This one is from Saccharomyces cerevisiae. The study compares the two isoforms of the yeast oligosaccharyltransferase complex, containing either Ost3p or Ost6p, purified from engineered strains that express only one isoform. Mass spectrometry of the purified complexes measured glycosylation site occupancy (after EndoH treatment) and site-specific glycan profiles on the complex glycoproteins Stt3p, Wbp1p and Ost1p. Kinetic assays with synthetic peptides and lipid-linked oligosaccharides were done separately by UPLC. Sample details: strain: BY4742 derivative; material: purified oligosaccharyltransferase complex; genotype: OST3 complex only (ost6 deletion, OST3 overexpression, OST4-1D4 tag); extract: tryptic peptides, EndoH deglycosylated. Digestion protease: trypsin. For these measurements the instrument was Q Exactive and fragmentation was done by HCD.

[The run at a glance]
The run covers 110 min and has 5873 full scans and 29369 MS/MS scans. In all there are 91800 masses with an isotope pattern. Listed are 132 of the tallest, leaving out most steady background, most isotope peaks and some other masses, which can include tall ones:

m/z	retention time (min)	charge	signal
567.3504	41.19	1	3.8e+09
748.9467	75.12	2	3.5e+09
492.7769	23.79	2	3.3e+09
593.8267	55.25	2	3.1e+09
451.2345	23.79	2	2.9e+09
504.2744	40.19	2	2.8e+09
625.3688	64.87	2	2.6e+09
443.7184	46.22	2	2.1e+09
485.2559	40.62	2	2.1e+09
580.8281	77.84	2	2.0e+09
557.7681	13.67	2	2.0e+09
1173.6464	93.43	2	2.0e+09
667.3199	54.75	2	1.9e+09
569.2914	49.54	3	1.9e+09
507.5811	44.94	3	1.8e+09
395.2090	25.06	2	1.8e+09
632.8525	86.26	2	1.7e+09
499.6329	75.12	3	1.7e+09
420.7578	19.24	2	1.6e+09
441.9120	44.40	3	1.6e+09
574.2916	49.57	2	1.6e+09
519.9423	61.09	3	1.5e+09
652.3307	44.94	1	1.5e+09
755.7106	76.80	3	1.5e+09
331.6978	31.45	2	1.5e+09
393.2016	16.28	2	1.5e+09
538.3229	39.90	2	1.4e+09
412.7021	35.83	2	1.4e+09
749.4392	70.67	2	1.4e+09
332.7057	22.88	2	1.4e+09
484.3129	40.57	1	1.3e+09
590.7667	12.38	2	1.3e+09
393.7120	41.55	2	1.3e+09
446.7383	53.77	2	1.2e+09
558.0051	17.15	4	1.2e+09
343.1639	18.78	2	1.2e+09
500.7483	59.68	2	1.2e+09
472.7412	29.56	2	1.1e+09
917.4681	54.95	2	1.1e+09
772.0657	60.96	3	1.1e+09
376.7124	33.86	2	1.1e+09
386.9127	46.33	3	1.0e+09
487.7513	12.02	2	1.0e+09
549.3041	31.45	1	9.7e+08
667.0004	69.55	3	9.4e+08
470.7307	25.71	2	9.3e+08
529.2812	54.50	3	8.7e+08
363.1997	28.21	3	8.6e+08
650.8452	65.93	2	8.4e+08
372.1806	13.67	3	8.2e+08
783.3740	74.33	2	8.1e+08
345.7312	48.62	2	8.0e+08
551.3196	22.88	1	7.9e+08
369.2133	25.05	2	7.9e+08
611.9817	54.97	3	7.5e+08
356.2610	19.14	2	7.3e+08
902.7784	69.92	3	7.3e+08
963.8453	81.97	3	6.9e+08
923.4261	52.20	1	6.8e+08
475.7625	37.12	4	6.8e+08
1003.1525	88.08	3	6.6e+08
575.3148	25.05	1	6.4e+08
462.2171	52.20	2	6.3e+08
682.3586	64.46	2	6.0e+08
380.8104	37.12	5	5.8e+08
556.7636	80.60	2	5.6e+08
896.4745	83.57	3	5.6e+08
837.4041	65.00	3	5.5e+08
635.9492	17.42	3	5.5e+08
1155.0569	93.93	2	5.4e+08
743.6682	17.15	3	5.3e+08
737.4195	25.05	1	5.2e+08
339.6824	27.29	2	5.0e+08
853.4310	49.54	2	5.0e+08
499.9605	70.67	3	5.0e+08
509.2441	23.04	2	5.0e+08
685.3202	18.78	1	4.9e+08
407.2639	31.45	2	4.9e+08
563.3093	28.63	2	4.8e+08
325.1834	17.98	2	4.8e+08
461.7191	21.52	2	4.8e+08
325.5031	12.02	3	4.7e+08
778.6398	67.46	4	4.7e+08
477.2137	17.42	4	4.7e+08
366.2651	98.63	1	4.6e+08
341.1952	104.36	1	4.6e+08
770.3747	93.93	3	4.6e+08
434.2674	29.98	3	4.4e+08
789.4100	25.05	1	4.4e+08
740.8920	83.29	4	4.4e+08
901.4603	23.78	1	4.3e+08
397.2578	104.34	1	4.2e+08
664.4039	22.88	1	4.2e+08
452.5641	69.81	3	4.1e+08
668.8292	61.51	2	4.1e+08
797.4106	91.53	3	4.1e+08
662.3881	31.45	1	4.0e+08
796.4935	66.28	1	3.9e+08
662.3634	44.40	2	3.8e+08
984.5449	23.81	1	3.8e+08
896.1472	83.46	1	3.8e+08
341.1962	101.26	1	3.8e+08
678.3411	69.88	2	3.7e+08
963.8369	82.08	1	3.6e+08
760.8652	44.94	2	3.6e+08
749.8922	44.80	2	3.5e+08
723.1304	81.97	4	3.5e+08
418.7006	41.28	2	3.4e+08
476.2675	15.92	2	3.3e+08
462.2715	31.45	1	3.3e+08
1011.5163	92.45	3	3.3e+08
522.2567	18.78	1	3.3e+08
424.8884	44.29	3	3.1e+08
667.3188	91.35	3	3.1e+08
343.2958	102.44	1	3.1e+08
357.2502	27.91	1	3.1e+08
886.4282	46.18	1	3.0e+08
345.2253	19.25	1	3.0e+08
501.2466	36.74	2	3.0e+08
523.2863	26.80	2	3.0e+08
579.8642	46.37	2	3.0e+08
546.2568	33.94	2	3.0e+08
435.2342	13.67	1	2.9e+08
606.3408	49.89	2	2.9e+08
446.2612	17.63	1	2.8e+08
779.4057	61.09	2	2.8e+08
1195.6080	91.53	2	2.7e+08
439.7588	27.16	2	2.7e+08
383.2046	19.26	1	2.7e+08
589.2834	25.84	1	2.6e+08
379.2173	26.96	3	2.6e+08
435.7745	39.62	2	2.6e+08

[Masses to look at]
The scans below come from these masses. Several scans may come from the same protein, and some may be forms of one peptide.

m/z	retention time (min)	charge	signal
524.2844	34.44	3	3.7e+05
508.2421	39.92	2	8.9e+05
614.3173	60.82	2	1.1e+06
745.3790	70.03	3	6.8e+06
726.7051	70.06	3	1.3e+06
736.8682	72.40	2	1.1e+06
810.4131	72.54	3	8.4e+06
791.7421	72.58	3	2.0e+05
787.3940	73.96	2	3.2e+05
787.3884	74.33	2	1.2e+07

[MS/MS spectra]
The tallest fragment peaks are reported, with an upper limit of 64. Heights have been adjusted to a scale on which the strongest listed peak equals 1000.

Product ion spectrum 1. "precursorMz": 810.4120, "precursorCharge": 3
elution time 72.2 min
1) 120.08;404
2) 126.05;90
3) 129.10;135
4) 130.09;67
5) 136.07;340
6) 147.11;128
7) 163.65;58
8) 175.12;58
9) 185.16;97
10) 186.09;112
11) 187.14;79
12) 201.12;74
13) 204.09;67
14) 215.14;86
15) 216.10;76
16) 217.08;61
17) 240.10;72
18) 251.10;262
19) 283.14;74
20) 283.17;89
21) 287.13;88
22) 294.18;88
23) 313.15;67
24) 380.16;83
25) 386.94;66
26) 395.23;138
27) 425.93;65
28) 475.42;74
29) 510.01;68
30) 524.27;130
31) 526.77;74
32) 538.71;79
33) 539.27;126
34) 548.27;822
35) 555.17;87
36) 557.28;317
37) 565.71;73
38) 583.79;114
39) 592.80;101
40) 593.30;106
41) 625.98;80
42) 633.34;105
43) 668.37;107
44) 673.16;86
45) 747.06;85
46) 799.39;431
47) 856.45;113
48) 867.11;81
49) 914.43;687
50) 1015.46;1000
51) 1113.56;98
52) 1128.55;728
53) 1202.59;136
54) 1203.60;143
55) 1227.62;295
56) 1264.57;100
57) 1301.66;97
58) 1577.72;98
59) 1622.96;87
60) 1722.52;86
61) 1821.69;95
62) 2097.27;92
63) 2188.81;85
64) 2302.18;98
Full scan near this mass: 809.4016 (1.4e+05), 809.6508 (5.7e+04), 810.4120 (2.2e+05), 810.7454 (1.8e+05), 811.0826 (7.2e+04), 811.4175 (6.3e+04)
Peak identities:
- 147.11: y(1)
- 294.18: y(2)
- 395.23: y(3)
- 524.27: y(4)
- 799.39: y(6)
- 914.43: y(7)
- 1015.46: y(8)
- 1128.55: y(9)
- 1227.62: y(10)
- 186.09: b(2)
- 287.13: b(3)
- 668.37: b(6)
- 856.45: b(8)
- 1202.59: b(12)
- 1301.66: b(13)
- 129.10: y(1)-18
- 130.09: y(1)-17
- 557.28: b(11)-18^2
- 592.80: b(12)-18^2
- 187.14: int. LT-28
- 201.12: int. VT
- 215.14: int. LT
- 216.10: int. NT
- 217.08: int. TD
- 283.17: int. PK[+57.0215]
- 120.08: immonium F
- 593.30: b(12)-18^2+i
- 1203.60: b(12)+i
Suggested sequence: ANTPK[+57.0215]VTSTSSAVLTDFQETFK
How sure: 70%
Competing matches: something unlisted (30%)
From: Dolichyl-diphosphooligosaccharide--protein glycosyltransferase subunit OST2 (OST2, P46964), if the peptide is right

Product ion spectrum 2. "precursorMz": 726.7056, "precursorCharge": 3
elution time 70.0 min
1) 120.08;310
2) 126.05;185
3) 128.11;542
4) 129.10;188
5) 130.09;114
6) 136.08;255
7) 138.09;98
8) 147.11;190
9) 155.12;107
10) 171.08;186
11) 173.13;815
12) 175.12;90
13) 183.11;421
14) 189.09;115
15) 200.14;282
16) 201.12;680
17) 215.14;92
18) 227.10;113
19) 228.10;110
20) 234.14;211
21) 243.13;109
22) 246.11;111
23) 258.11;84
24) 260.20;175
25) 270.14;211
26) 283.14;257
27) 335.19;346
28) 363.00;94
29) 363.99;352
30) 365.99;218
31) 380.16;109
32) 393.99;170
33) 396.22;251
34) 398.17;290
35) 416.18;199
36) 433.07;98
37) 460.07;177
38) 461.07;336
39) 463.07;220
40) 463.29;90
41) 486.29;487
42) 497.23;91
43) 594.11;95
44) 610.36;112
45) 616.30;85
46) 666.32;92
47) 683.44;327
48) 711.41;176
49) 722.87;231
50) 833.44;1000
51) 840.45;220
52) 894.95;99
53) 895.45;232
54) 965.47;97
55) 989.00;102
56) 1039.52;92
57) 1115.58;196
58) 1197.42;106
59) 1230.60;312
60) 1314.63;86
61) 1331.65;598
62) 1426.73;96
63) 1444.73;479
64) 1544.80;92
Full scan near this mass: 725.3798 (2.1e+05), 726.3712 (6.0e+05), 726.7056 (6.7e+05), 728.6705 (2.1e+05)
Peak identities:
- 147.11: y(1)
- 234.14: y(2)
- 335.19: y(3)
- 463.29: y(4)
- 610.36: y(5)
- 711.41: y(6)
- 840.45: y(7)
- 1115.58: y(9)
- 1230.60: y(10)
- 1331.65: y(11)
- 666.32: y(11)^2
- 1444.73: y(12)
- 722.87: y(12)^2
- 894.95: y(16)^2
- 989.00: y(18)^2
- 1039.52: y(19)^2
- 201.12: b(2)
- 129.10: y(1)-18
- 130.09: y(1)-17
- 1314.63: y(11)-17
- 1426.73: y(12)-18
- 183.11: b(2)-18
- 270.14: b(3)-18
- 616.30: b(7)-18
- 173.13: a(2)
- 171.08: int. TS-18
- 189.09: int. TS
- 215.14: int. LT
- 228.10: int. SSA-18
- 246.11: int. SSA
- 258.11: int. QE
- 120.08: immonium F
- 895.45: y(16)^2+i
Suggested sequence: VTSTSSAVLTDFQETFKTSK isolated at M+1
How sure: 99%
From: Dolichyl-diphosphooligosaccharide--protein glycosyltransferase subunit OST2 (OST2, P46964)

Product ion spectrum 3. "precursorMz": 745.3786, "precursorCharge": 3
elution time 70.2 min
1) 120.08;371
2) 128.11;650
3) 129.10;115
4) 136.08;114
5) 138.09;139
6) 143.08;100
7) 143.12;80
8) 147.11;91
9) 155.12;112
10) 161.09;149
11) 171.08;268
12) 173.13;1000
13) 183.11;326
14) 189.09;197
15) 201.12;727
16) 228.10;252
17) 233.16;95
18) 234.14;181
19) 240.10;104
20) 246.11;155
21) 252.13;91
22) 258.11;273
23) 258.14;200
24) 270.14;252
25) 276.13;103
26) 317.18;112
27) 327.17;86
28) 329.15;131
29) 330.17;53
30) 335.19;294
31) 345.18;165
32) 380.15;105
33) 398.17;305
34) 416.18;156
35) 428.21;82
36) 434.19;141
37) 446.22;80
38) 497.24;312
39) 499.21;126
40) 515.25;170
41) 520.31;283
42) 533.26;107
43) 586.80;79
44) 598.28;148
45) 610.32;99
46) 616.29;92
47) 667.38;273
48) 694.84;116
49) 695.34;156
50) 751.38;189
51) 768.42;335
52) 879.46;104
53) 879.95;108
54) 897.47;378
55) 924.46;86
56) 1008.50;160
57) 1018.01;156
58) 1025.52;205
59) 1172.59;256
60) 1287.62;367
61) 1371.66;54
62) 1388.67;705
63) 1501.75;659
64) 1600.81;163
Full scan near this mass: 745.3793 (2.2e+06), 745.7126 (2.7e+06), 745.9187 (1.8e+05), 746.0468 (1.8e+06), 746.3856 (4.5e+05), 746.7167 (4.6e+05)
Peak identities:
- 147.11: y(1)
- 234.14: y(2)
- 335.19: y(3)
- 520.31: y(4)
- 667.38: y(5)
- 768.42: y(6)
- 897.47: y(7)
- 1025.52: y(8)
- 1172.59: y(9)
- 586.80: y(9)^2
- 1287.62: y(10)
- 1388.67: y(11)
- 694.84: y(11)^2
- 1501.75: y(12)
- 751.38: y(12)^2
- 1600.81: y(13)
- 879.95: y(15)^2
- 201.12: b(2)
- 129.10: y(1)-18
- 317.18: y(3)-18
- 879.46: y(7)-18
- 1008.50: y(8)-17
- 183.11: b(2)-18
- 270.14: b(3)-18
- 616.29: b(7)-18
- 173.13: a(2)
- 161.09: int. TS-28
- 171.08: int. TS-18
- 189.09: int. TS
- 228.10: int. SSA-18
- 240.10: int. QE-18
- 246.11: int. SSA
- 258.11: int. QE
- 258.14: int. SAV
- 276.13: int. FQ
- 330.17: int. LTD
- 345.18: int. SSAV
- 120.08: immonium F
- 695.34: y(11)^2+i
Suggested sequence: VTSTSSAVLTDFQETFK[+57.0215]TSK
How sure: 90%
From: Dolichyl-diphosphooligosaccharide--protein glycosyltransferase subunit OST2 (OST2, P46964)

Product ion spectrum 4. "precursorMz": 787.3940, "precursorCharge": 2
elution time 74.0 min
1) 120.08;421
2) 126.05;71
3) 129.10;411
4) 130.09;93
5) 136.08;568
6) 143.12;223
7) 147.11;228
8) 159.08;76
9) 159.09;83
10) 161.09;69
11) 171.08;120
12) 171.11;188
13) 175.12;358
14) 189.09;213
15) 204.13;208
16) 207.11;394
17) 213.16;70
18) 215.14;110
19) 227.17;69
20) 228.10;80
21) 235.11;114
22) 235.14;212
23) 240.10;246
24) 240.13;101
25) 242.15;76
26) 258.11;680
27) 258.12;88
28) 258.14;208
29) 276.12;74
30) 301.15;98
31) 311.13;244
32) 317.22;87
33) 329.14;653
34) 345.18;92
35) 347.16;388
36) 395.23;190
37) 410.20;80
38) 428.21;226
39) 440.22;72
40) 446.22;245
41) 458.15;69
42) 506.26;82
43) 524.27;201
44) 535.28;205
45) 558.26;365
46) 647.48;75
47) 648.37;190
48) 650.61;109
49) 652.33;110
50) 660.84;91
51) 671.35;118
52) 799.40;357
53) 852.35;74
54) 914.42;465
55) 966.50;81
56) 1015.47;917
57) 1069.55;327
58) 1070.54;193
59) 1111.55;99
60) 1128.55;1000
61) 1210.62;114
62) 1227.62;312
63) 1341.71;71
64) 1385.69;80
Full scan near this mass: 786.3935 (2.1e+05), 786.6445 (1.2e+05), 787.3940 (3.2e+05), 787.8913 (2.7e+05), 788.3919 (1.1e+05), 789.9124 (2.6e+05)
Peak identities:
- 147.11: y(1)
- 395.23: y(3)
- 524.27: y(4)
- 652.33: y(5)
- 799.40: y(6)
- 914.42: y(7)
- 1015.47: y(8)
- 1128.55: y(9)
- 1227.62: y(10)
- 1385.69: y(12)
- 189.09: b(2)
- 276.12: b(3)
- 347.16: b(4)
- 446.22: b(5)
- 129.10: y(1)-18
- 130.09: y(1)-17
- 506.26: y(4)-18
- 171.08: b(2)-18
- 258.11: b(3)-18
- 329.14: b(4)-18
- 428.21: b(5)-18
- 161.09: a(2)
- 143.12: int. AV-28
- 159.08: int. SA
- 171.11: int. AV
- 213.16: int. VL
- 215.14: int. LT
- 240.13: int. SAV-18
- 258.14: int. SAV
- 345.18: int. SSAV
- 120.08: immonium F
Suggested sequence: TSSAVLTDFQETFK
How sure: 99%
From: Dolichyl-diphosphooligosaccharide--protein glycosyltransferase subunit OST2 (OST2, P46964)

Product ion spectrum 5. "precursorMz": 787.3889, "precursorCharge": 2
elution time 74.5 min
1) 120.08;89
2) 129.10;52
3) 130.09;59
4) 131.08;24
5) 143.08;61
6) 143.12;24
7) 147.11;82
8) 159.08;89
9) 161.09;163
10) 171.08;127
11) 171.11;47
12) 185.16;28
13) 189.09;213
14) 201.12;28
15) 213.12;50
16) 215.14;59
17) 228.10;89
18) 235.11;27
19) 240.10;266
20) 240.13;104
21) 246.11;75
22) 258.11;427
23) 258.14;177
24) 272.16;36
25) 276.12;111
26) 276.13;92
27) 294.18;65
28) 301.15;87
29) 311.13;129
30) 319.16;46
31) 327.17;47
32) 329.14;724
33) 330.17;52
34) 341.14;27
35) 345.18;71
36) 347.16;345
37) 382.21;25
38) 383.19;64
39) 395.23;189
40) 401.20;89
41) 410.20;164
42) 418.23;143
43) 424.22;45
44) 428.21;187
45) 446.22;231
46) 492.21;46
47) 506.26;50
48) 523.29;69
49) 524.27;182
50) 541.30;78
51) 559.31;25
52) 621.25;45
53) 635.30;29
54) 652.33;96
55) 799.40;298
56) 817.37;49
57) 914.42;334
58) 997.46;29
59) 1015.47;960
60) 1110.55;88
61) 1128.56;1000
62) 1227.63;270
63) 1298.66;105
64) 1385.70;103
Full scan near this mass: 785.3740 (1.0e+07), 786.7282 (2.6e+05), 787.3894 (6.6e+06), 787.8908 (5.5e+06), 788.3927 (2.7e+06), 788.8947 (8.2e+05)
The same precursor as scan 4. Recurring here: scan 4's y(4), y(5), y(6), y(7), y(8), y(9), y(10) and y(12).
Peak identities:
- 147.11: y(1)
- 294.18: y(2)
- 395.23: y(3)
- 524.27: y(4)
- 652.33: y(5)
- 799.40: y(6)
- 914.42: y(7)
- 1015.47: y(8)
- 1128.56: y(9)
- 1227.63: y(10)
- 1298.66: y(11)
- 1385.70: y(12)
- 189.09: b(2)
- 276.12: b(3)
- 347.16: b(4)
- 446.22: b(5)
- 559.31: b(6)
- 129.10: y(1)-18
- 130.09: y(1)-17
- 506.26: y(4)-18
- 635.30: y(5)-17
- 997.46: y(8)-18
- 1110.55: y(9)-18
- 171.08: b(2)-18
- 258.11: b(3)-18
- 329.14: b(4)-18
- 428.21: b(5)-18
- 541.30: b(6)-18
- 161.09: a(2)
- 319.16: a(4)
- 418.23: a(5)
- 131.08: int. SA-28
- 143.12: int. AV-28
- 159.08: int. SA
- 171.11: int. AV
- 215.14: int. LT
- 228.10: int. SSA-18
- 240.13: int. SAV-18
- 246.11: int. SSA
- 258.14: int. SAV
- 276.13: int. FQ
- 330.17: int. LTD
- 345.18: int. SSAV
- 492.21: int. TDFQ
- 120.08: immonium F
Suggested sequence: TSSAVLTDFQETFK
How sure: 99%
From: Dolichyl-diphosphooligosaccharide--protein glycosyltransferase subunit OST2 (OST2, P46964)

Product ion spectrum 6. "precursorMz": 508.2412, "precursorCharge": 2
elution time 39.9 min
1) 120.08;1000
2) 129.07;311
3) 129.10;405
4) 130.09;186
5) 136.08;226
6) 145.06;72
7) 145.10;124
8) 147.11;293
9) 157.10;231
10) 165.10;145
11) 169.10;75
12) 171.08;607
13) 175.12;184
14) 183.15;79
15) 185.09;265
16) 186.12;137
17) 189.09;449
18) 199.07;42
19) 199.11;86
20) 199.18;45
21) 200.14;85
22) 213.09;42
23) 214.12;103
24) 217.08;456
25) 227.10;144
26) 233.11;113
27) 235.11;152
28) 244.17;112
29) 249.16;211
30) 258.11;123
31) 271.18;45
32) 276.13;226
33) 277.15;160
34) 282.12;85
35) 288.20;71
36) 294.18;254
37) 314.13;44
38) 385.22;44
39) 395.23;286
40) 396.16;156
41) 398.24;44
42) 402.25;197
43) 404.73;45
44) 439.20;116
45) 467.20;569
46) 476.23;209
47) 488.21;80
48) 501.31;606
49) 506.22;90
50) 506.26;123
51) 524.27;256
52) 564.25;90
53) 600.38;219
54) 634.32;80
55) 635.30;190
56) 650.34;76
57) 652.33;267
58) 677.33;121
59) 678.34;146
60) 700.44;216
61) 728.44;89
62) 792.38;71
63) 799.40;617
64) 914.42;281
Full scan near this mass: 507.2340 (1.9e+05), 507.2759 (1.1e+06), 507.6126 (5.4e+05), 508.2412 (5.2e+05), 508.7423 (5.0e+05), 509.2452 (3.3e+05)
Compared with scan 5, this peptide measures about 558.30 Da lighter. Recurring here: that scan's y(1), y(2), y(3), y(4), y(5), y(6) and y(7).
Peak identities:
- 147.11: y(1)
- 294.18: y(2)
- 395.23: y(3)
- 524.27: y(4)
- 652.33: y(5)
- 799.40: y(6)
- 914.42: y(7)
- 217.08: b(2)
- 129.10: y(1)-18
- 130.09: y(1)-17
- 277.15: y(2)-17
- 506.26: y(4)-18
- 634.32: y(5)-18
- 635.30: y(5)-17
- 199.07: b(2)-18
- 189.09: a(2)
- 506.22: int. FQET
- 120.08: immonium F
Suggested sequence: TDFQETFK
How sure: 99%
From: Dolichyl-diphosphooligosaccharide--protein glycosyltransferase subunit OST2 (OST2, P46964)

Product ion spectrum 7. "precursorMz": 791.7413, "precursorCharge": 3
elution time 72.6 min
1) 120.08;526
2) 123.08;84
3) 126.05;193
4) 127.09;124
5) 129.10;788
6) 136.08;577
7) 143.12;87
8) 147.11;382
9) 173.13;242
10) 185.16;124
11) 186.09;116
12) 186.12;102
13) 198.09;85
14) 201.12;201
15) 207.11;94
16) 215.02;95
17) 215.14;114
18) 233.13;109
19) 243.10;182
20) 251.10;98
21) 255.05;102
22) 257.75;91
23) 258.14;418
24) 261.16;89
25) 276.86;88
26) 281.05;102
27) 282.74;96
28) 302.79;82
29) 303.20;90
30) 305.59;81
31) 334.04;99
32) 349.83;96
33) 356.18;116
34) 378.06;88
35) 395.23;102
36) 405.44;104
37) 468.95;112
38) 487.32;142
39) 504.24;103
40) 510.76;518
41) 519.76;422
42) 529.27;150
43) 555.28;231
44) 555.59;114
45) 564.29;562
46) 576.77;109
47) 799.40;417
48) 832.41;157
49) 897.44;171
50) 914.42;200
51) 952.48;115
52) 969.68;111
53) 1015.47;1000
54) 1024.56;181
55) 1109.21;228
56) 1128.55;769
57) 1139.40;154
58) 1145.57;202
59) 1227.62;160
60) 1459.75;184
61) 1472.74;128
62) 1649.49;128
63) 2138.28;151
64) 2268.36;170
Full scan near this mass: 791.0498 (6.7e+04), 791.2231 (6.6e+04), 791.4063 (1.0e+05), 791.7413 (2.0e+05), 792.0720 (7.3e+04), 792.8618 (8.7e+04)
Peak identities:
- 147.11: y(1)
- 395.23: y(3)
- 799.40: y(6)
- 914.42: y(7)
- 1015.47: y(8)
- 1128.55: y(9)
- 1227.62: y(10)
- 1472.74: y(13)
- 186.09: b(2)
- 1145.57: b(12)
- 129.10: y(1)-18
- 529.27: b(11)-17^2
- 564.29: b(12)-18^2
- 258.14: int. SAV
- 120.08: immonium F
Suggested sequence: ANTPKVTSTSSAVLTDFQETFK isolated at M+1
How sure: 90%
From: Dolichyl-diphosphooligosaccharide--protein glycosyltransferase subunit OST2 (OST2, P46964)

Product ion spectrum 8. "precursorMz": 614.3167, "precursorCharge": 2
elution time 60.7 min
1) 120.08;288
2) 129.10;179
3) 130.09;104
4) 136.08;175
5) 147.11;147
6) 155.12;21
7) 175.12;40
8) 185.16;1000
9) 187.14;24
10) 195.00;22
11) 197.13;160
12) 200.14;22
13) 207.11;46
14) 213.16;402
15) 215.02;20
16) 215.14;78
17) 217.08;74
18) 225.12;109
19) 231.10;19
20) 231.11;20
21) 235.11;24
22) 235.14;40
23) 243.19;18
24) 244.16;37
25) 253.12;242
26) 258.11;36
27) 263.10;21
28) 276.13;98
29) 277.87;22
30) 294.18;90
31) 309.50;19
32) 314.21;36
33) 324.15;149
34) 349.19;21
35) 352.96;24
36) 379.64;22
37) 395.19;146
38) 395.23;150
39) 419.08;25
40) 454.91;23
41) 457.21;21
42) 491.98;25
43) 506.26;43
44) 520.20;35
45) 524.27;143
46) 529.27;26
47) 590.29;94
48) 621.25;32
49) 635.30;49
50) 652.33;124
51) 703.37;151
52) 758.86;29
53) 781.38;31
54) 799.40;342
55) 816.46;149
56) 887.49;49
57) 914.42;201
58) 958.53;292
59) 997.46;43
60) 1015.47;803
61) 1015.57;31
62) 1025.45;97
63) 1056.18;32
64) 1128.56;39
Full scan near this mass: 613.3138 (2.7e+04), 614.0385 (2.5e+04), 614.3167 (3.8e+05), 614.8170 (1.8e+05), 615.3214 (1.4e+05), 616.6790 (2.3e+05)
Against scan 6, this peptide measures about 212.15 Da heavier. The peaks in common include scan 6's y(1), y(2), y(3), y(4), y(5), y(6) and y(7).
Peak identities:
- 147.11: y(1)
- 294.18: y(2)
- 395.23: y(3)
- 524.27: y(4)
- 652.33: y(5)
- 799.40: y(6)
- 914.42: y(7)
- 1015.47: y(8)
- 1128.56: y(9)
- 213.16: b(2)
- 314.21: b(3)
- 129.10: y(1)-18
- 130.09: y(1)-17
- 506.26: y(4)-18
- 635.30: y(5)-17
- 781.38: y(6)-18
- 997.46: y(8)-18
- 185.16: a(2)
- 187.14: int. LT-28
- 197.13: int. LT-18
- 215.14: int. LT
- 217.08: int. TD
- 231.10: int. ET
- 235.11: int. DF-28
- 258.11: int. QE
- 263.10: int. DF
- 276.13: int. FQ
- 520.20: int. DFQE
- 120.08: immonium F
Suggested sequence: VLTDFQETFK
How sure: 99%
From: Dolichyl-diphosphooligosaccharide--protein glycosyltransferase subunit OST2 (OST2, P46964)

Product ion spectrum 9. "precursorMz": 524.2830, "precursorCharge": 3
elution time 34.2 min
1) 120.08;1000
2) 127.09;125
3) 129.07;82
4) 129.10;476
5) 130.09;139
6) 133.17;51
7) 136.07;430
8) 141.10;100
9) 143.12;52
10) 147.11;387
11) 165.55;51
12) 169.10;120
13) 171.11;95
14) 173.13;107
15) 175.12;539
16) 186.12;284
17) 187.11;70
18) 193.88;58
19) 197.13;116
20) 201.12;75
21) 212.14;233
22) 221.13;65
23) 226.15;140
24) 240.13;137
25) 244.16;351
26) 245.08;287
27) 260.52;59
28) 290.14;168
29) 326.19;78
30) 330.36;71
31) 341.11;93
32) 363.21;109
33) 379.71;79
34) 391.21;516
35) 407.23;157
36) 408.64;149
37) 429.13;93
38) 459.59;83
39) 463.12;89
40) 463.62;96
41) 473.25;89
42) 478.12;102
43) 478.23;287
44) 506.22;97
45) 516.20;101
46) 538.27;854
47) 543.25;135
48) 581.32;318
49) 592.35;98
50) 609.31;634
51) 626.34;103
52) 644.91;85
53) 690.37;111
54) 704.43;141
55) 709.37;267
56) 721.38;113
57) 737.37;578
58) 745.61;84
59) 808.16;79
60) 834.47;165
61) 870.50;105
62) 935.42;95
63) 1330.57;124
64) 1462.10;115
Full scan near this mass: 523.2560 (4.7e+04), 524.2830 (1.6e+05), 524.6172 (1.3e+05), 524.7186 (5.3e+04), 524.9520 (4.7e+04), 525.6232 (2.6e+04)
Peak identities:
- 147.11: y(1)
- 244.16: y(2)
- 407.23: y(3)
- 592.35: y(4)
- 721.38: y(5)
- 834.47: y(6)
- 391.21: b(3)
- 538.27: b(4)
- 609.31: b(5)
- 737.37: b(6)
- 129.10: y(1)-18
- 130.09: y(1)-17
- 226.15: y(2)-18
- 473.25: y(7)-17^2
- 363.21: a(3)
- 581.32: a(5)
- 709.37: a(6)
- 478.23: int. EK[+57.0215]Y
- 120.08: immonium F
- 136.07: immonium Y
Suggested sequence: RAYFAQIEK[+57.0215]YPK
How sure: 70%
Competing matches: something unlisted (30%)
From: Dolichyl-diphosphooligosaccharide--protein glycosyltransferase subunit OST2 (OST2, P46964), if the peptide is right

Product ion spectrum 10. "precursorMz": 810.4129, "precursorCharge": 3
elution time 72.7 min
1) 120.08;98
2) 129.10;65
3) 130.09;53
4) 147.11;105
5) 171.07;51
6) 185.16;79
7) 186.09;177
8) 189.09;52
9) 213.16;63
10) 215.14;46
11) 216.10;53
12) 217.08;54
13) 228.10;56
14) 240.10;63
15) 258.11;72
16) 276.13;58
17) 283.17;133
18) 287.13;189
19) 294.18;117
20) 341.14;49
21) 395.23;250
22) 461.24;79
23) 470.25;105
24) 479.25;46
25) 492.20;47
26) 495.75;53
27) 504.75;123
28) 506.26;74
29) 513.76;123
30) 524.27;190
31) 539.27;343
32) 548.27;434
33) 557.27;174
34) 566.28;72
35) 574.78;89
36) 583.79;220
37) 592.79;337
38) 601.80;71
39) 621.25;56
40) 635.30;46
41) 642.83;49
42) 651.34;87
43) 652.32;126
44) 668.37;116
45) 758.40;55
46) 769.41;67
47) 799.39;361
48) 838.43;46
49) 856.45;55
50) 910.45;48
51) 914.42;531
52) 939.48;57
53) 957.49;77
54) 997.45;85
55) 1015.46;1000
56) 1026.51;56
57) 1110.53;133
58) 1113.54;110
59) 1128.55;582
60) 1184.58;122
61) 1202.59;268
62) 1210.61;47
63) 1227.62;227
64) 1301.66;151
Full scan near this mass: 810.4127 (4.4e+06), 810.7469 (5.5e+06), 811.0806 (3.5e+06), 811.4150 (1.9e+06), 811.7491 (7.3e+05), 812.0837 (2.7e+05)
Compared with scan 4, the neutral mass is about 855.44 Da heavier. The peaks in common include scan 4's y(3), y(4), y(5), y(6), y(7), y(8), y(9) and y(10). Moved by the same mass: that scan's b(4) to 1202.59 (b(12) here), b(5) to 1301.66 (b(13) here).
Peak identities:
- 147.11: y(1)
- 294.18: y(2)
- 395.23: y(3)
- 524.27: y(4)
- 652.32: y(5)
- 799.39: y(6)
- 914.42: y(7)
- 1015.46: y(8)
- 1128.55: y(9)
- 1227.62: y(10)
- 186.09: b(2)
- 287.13: b(3)
- 668.37: b(6)
- 769.41: b(7)
- 856.45: b(8)
- 957.49: b(9)
- 479.25: b(9)^2
- 566.28: b(11)^2
- 1202.59: b(12)
- 601.80: b(12)^2
- 1301.66: b(13)
- 651.34: b(13)^2
- 758.40: b(15)^2
- 129.10: y(1)-18
- 130.09: y(1)-17
- 506.26: y(4)-18
- 635.30: y(5)-17
- 997.45: y(8)-18
- 1110.53: y(9)-18
- 838.43: b(8)-18
- 939.48: b(9)-18
- 470.25: b(9)-18^2
- 1026.51: b(10)-18
- 513.76: b(10)-18^2
- 1113.54: b(11)-18
- 557.27: b(11)-18^2
- 1184.58: b(12)-18
- 592.79: b(12)-18^2
- 171.07: int. TS-18
- 185.16: int. VL-28
- 189.09: int. TS
- 213.16: int. VL
- 215.14: int. LT
- 216.10: int. NT
- 217.08: int. TD
- 240.10: int. QE-18
- 258.11: int. QE
- 276.13: int. FQ
- 283.17: int. PK[+57.0215]
- 492.20: int. TDFQ
- 120.08: immonium F
Suggested sequence: ANTPK[+57.0215]VTSTSSAVLTDFQETFK
How sure: 70%
Competing matches: something unlisted (30%)
From: Dolichyl-diphosphooligosaccharide--protein glycosyltransferase subunit OST2 (OST2, P46964), if the peptide is right

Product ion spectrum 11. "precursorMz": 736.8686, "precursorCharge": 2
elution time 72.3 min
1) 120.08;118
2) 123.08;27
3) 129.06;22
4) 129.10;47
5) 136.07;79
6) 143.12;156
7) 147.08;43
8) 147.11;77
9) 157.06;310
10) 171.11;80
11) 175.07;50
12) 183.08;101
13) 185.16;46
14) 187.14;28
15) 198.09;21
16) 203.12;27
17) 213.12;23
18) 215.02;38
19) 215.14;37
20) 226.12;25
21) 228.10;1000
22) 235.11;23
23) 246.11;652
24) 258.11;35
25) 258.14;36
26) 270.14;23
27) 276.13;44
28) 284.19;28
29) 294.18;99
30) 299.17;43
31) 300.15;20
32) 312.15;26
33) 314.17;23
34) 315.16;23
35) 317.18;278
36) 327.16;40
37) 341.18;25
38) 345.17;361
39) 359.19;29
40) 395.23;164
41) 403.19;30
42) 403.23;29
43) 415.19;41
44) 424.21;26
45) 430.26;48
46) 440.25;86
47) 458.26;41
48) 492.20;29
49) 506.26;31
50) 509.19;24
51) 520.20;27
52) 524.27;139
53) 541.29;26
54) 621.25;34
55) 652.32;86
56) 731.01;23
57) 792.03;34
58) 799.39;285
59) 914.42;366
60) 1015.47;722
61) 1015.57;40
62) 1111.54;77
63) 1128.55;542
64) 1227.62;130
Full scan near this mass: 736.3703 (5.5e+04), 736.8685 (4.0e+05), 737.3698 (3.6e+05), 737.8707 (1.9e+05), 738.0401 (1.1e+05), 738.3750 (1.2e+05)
Against scan 5, the neutral mass is about 101.04 Da lighter. Shared peaks include scan 5's y(3), y(4), y(5), y(6), y(7), y(8), y(9) and y(10). Moved by the same mass: that scan's b(5) to 345.17 (b(4) here), b(6) to 458.26 (b(5) here).
Peak identities:
- 147.11: y(1)
- 294.18: y(2)
- 395.23: y(3)
- 524.27: y(4)
- 652.32: y(5)
- 799.39: y(6)
- 914.42: y(7)
- 1015.47: y(8)
- 1128.55: y(9)
- 1227.62: y(10)
- 175.07: b(2)
- 246.11: b(3)
- 345.17: b(4)
- 458.26: b(5)
- 129.10: y(1)-18
- 506.26: y(4)-18
- 157.06: b(2)-18
- 228.10: b(3)-18
- 327.16: b(4)-18
- 440.25: b(5)-18
- 541.29: b(6)-18
- 147.08: a(2)
- 317.18: a(4)
- 430.26: a(5)
- 143.12: int. AV-28
- 171.11: int. AV
- 187.14: int. LT-28
- 215.14: int. LT
- 258.11: int. QE
- 258.14: int. SAV
- 276.13: int. FQ
- 284.19: int. AVL
- 492.20: int. TDFQ
- 520.20: int. DFQE
- 120.08: immonium F
Suggested sequence: SSAVLTDFQETFK
How sure: 99%
From: Dolichyl-diphosphooligosaccharide--protein glycosyltransferase subunit OST2 (OST2, P46964)

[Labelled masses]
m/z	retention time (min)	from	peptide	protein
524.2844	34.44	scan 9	RAYFAQIEK[+57.0215]YPK (uncertain)	OST2, if the peptide is right
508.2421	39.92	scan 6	TDFQETFK	OST2
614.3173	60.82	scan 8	VLTDFQETFK	OST2
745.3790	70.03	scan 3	VTSTSSAVLTDFQETFK[+57.0215]TSK	OST2
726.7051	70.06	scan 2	VTSTSSAVLTDFQETFKTSK isolated at M+1	OST2
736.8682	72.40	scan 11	SSAVLTDFQETFK	OST2
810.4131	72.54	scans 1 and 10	ANTPK[+57.0215]VTSTSSAVLTDFQETFK (uncertain)	OST2, if the peptide is right
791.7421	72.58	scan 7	ANTPKVTSTSSAVLTDFQETFK isolated at M+1	OST2
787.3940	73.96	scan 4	TSSAVLTDFQETFK	OST2
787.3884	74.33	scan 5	TSSAVLTDFQETFK	OST2

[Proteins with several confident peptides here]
- Scans 2, 3, 4, 5, 6, 7, 8 and 11: 6 peptides of Dolichyl-diphosphooligosaccharide--protein glycosyltransferase subunit OST2 (OST2, P46964). These scans cover residues 7-31 of its 130 residues. Scans 1, 9 and 10 may belong here too.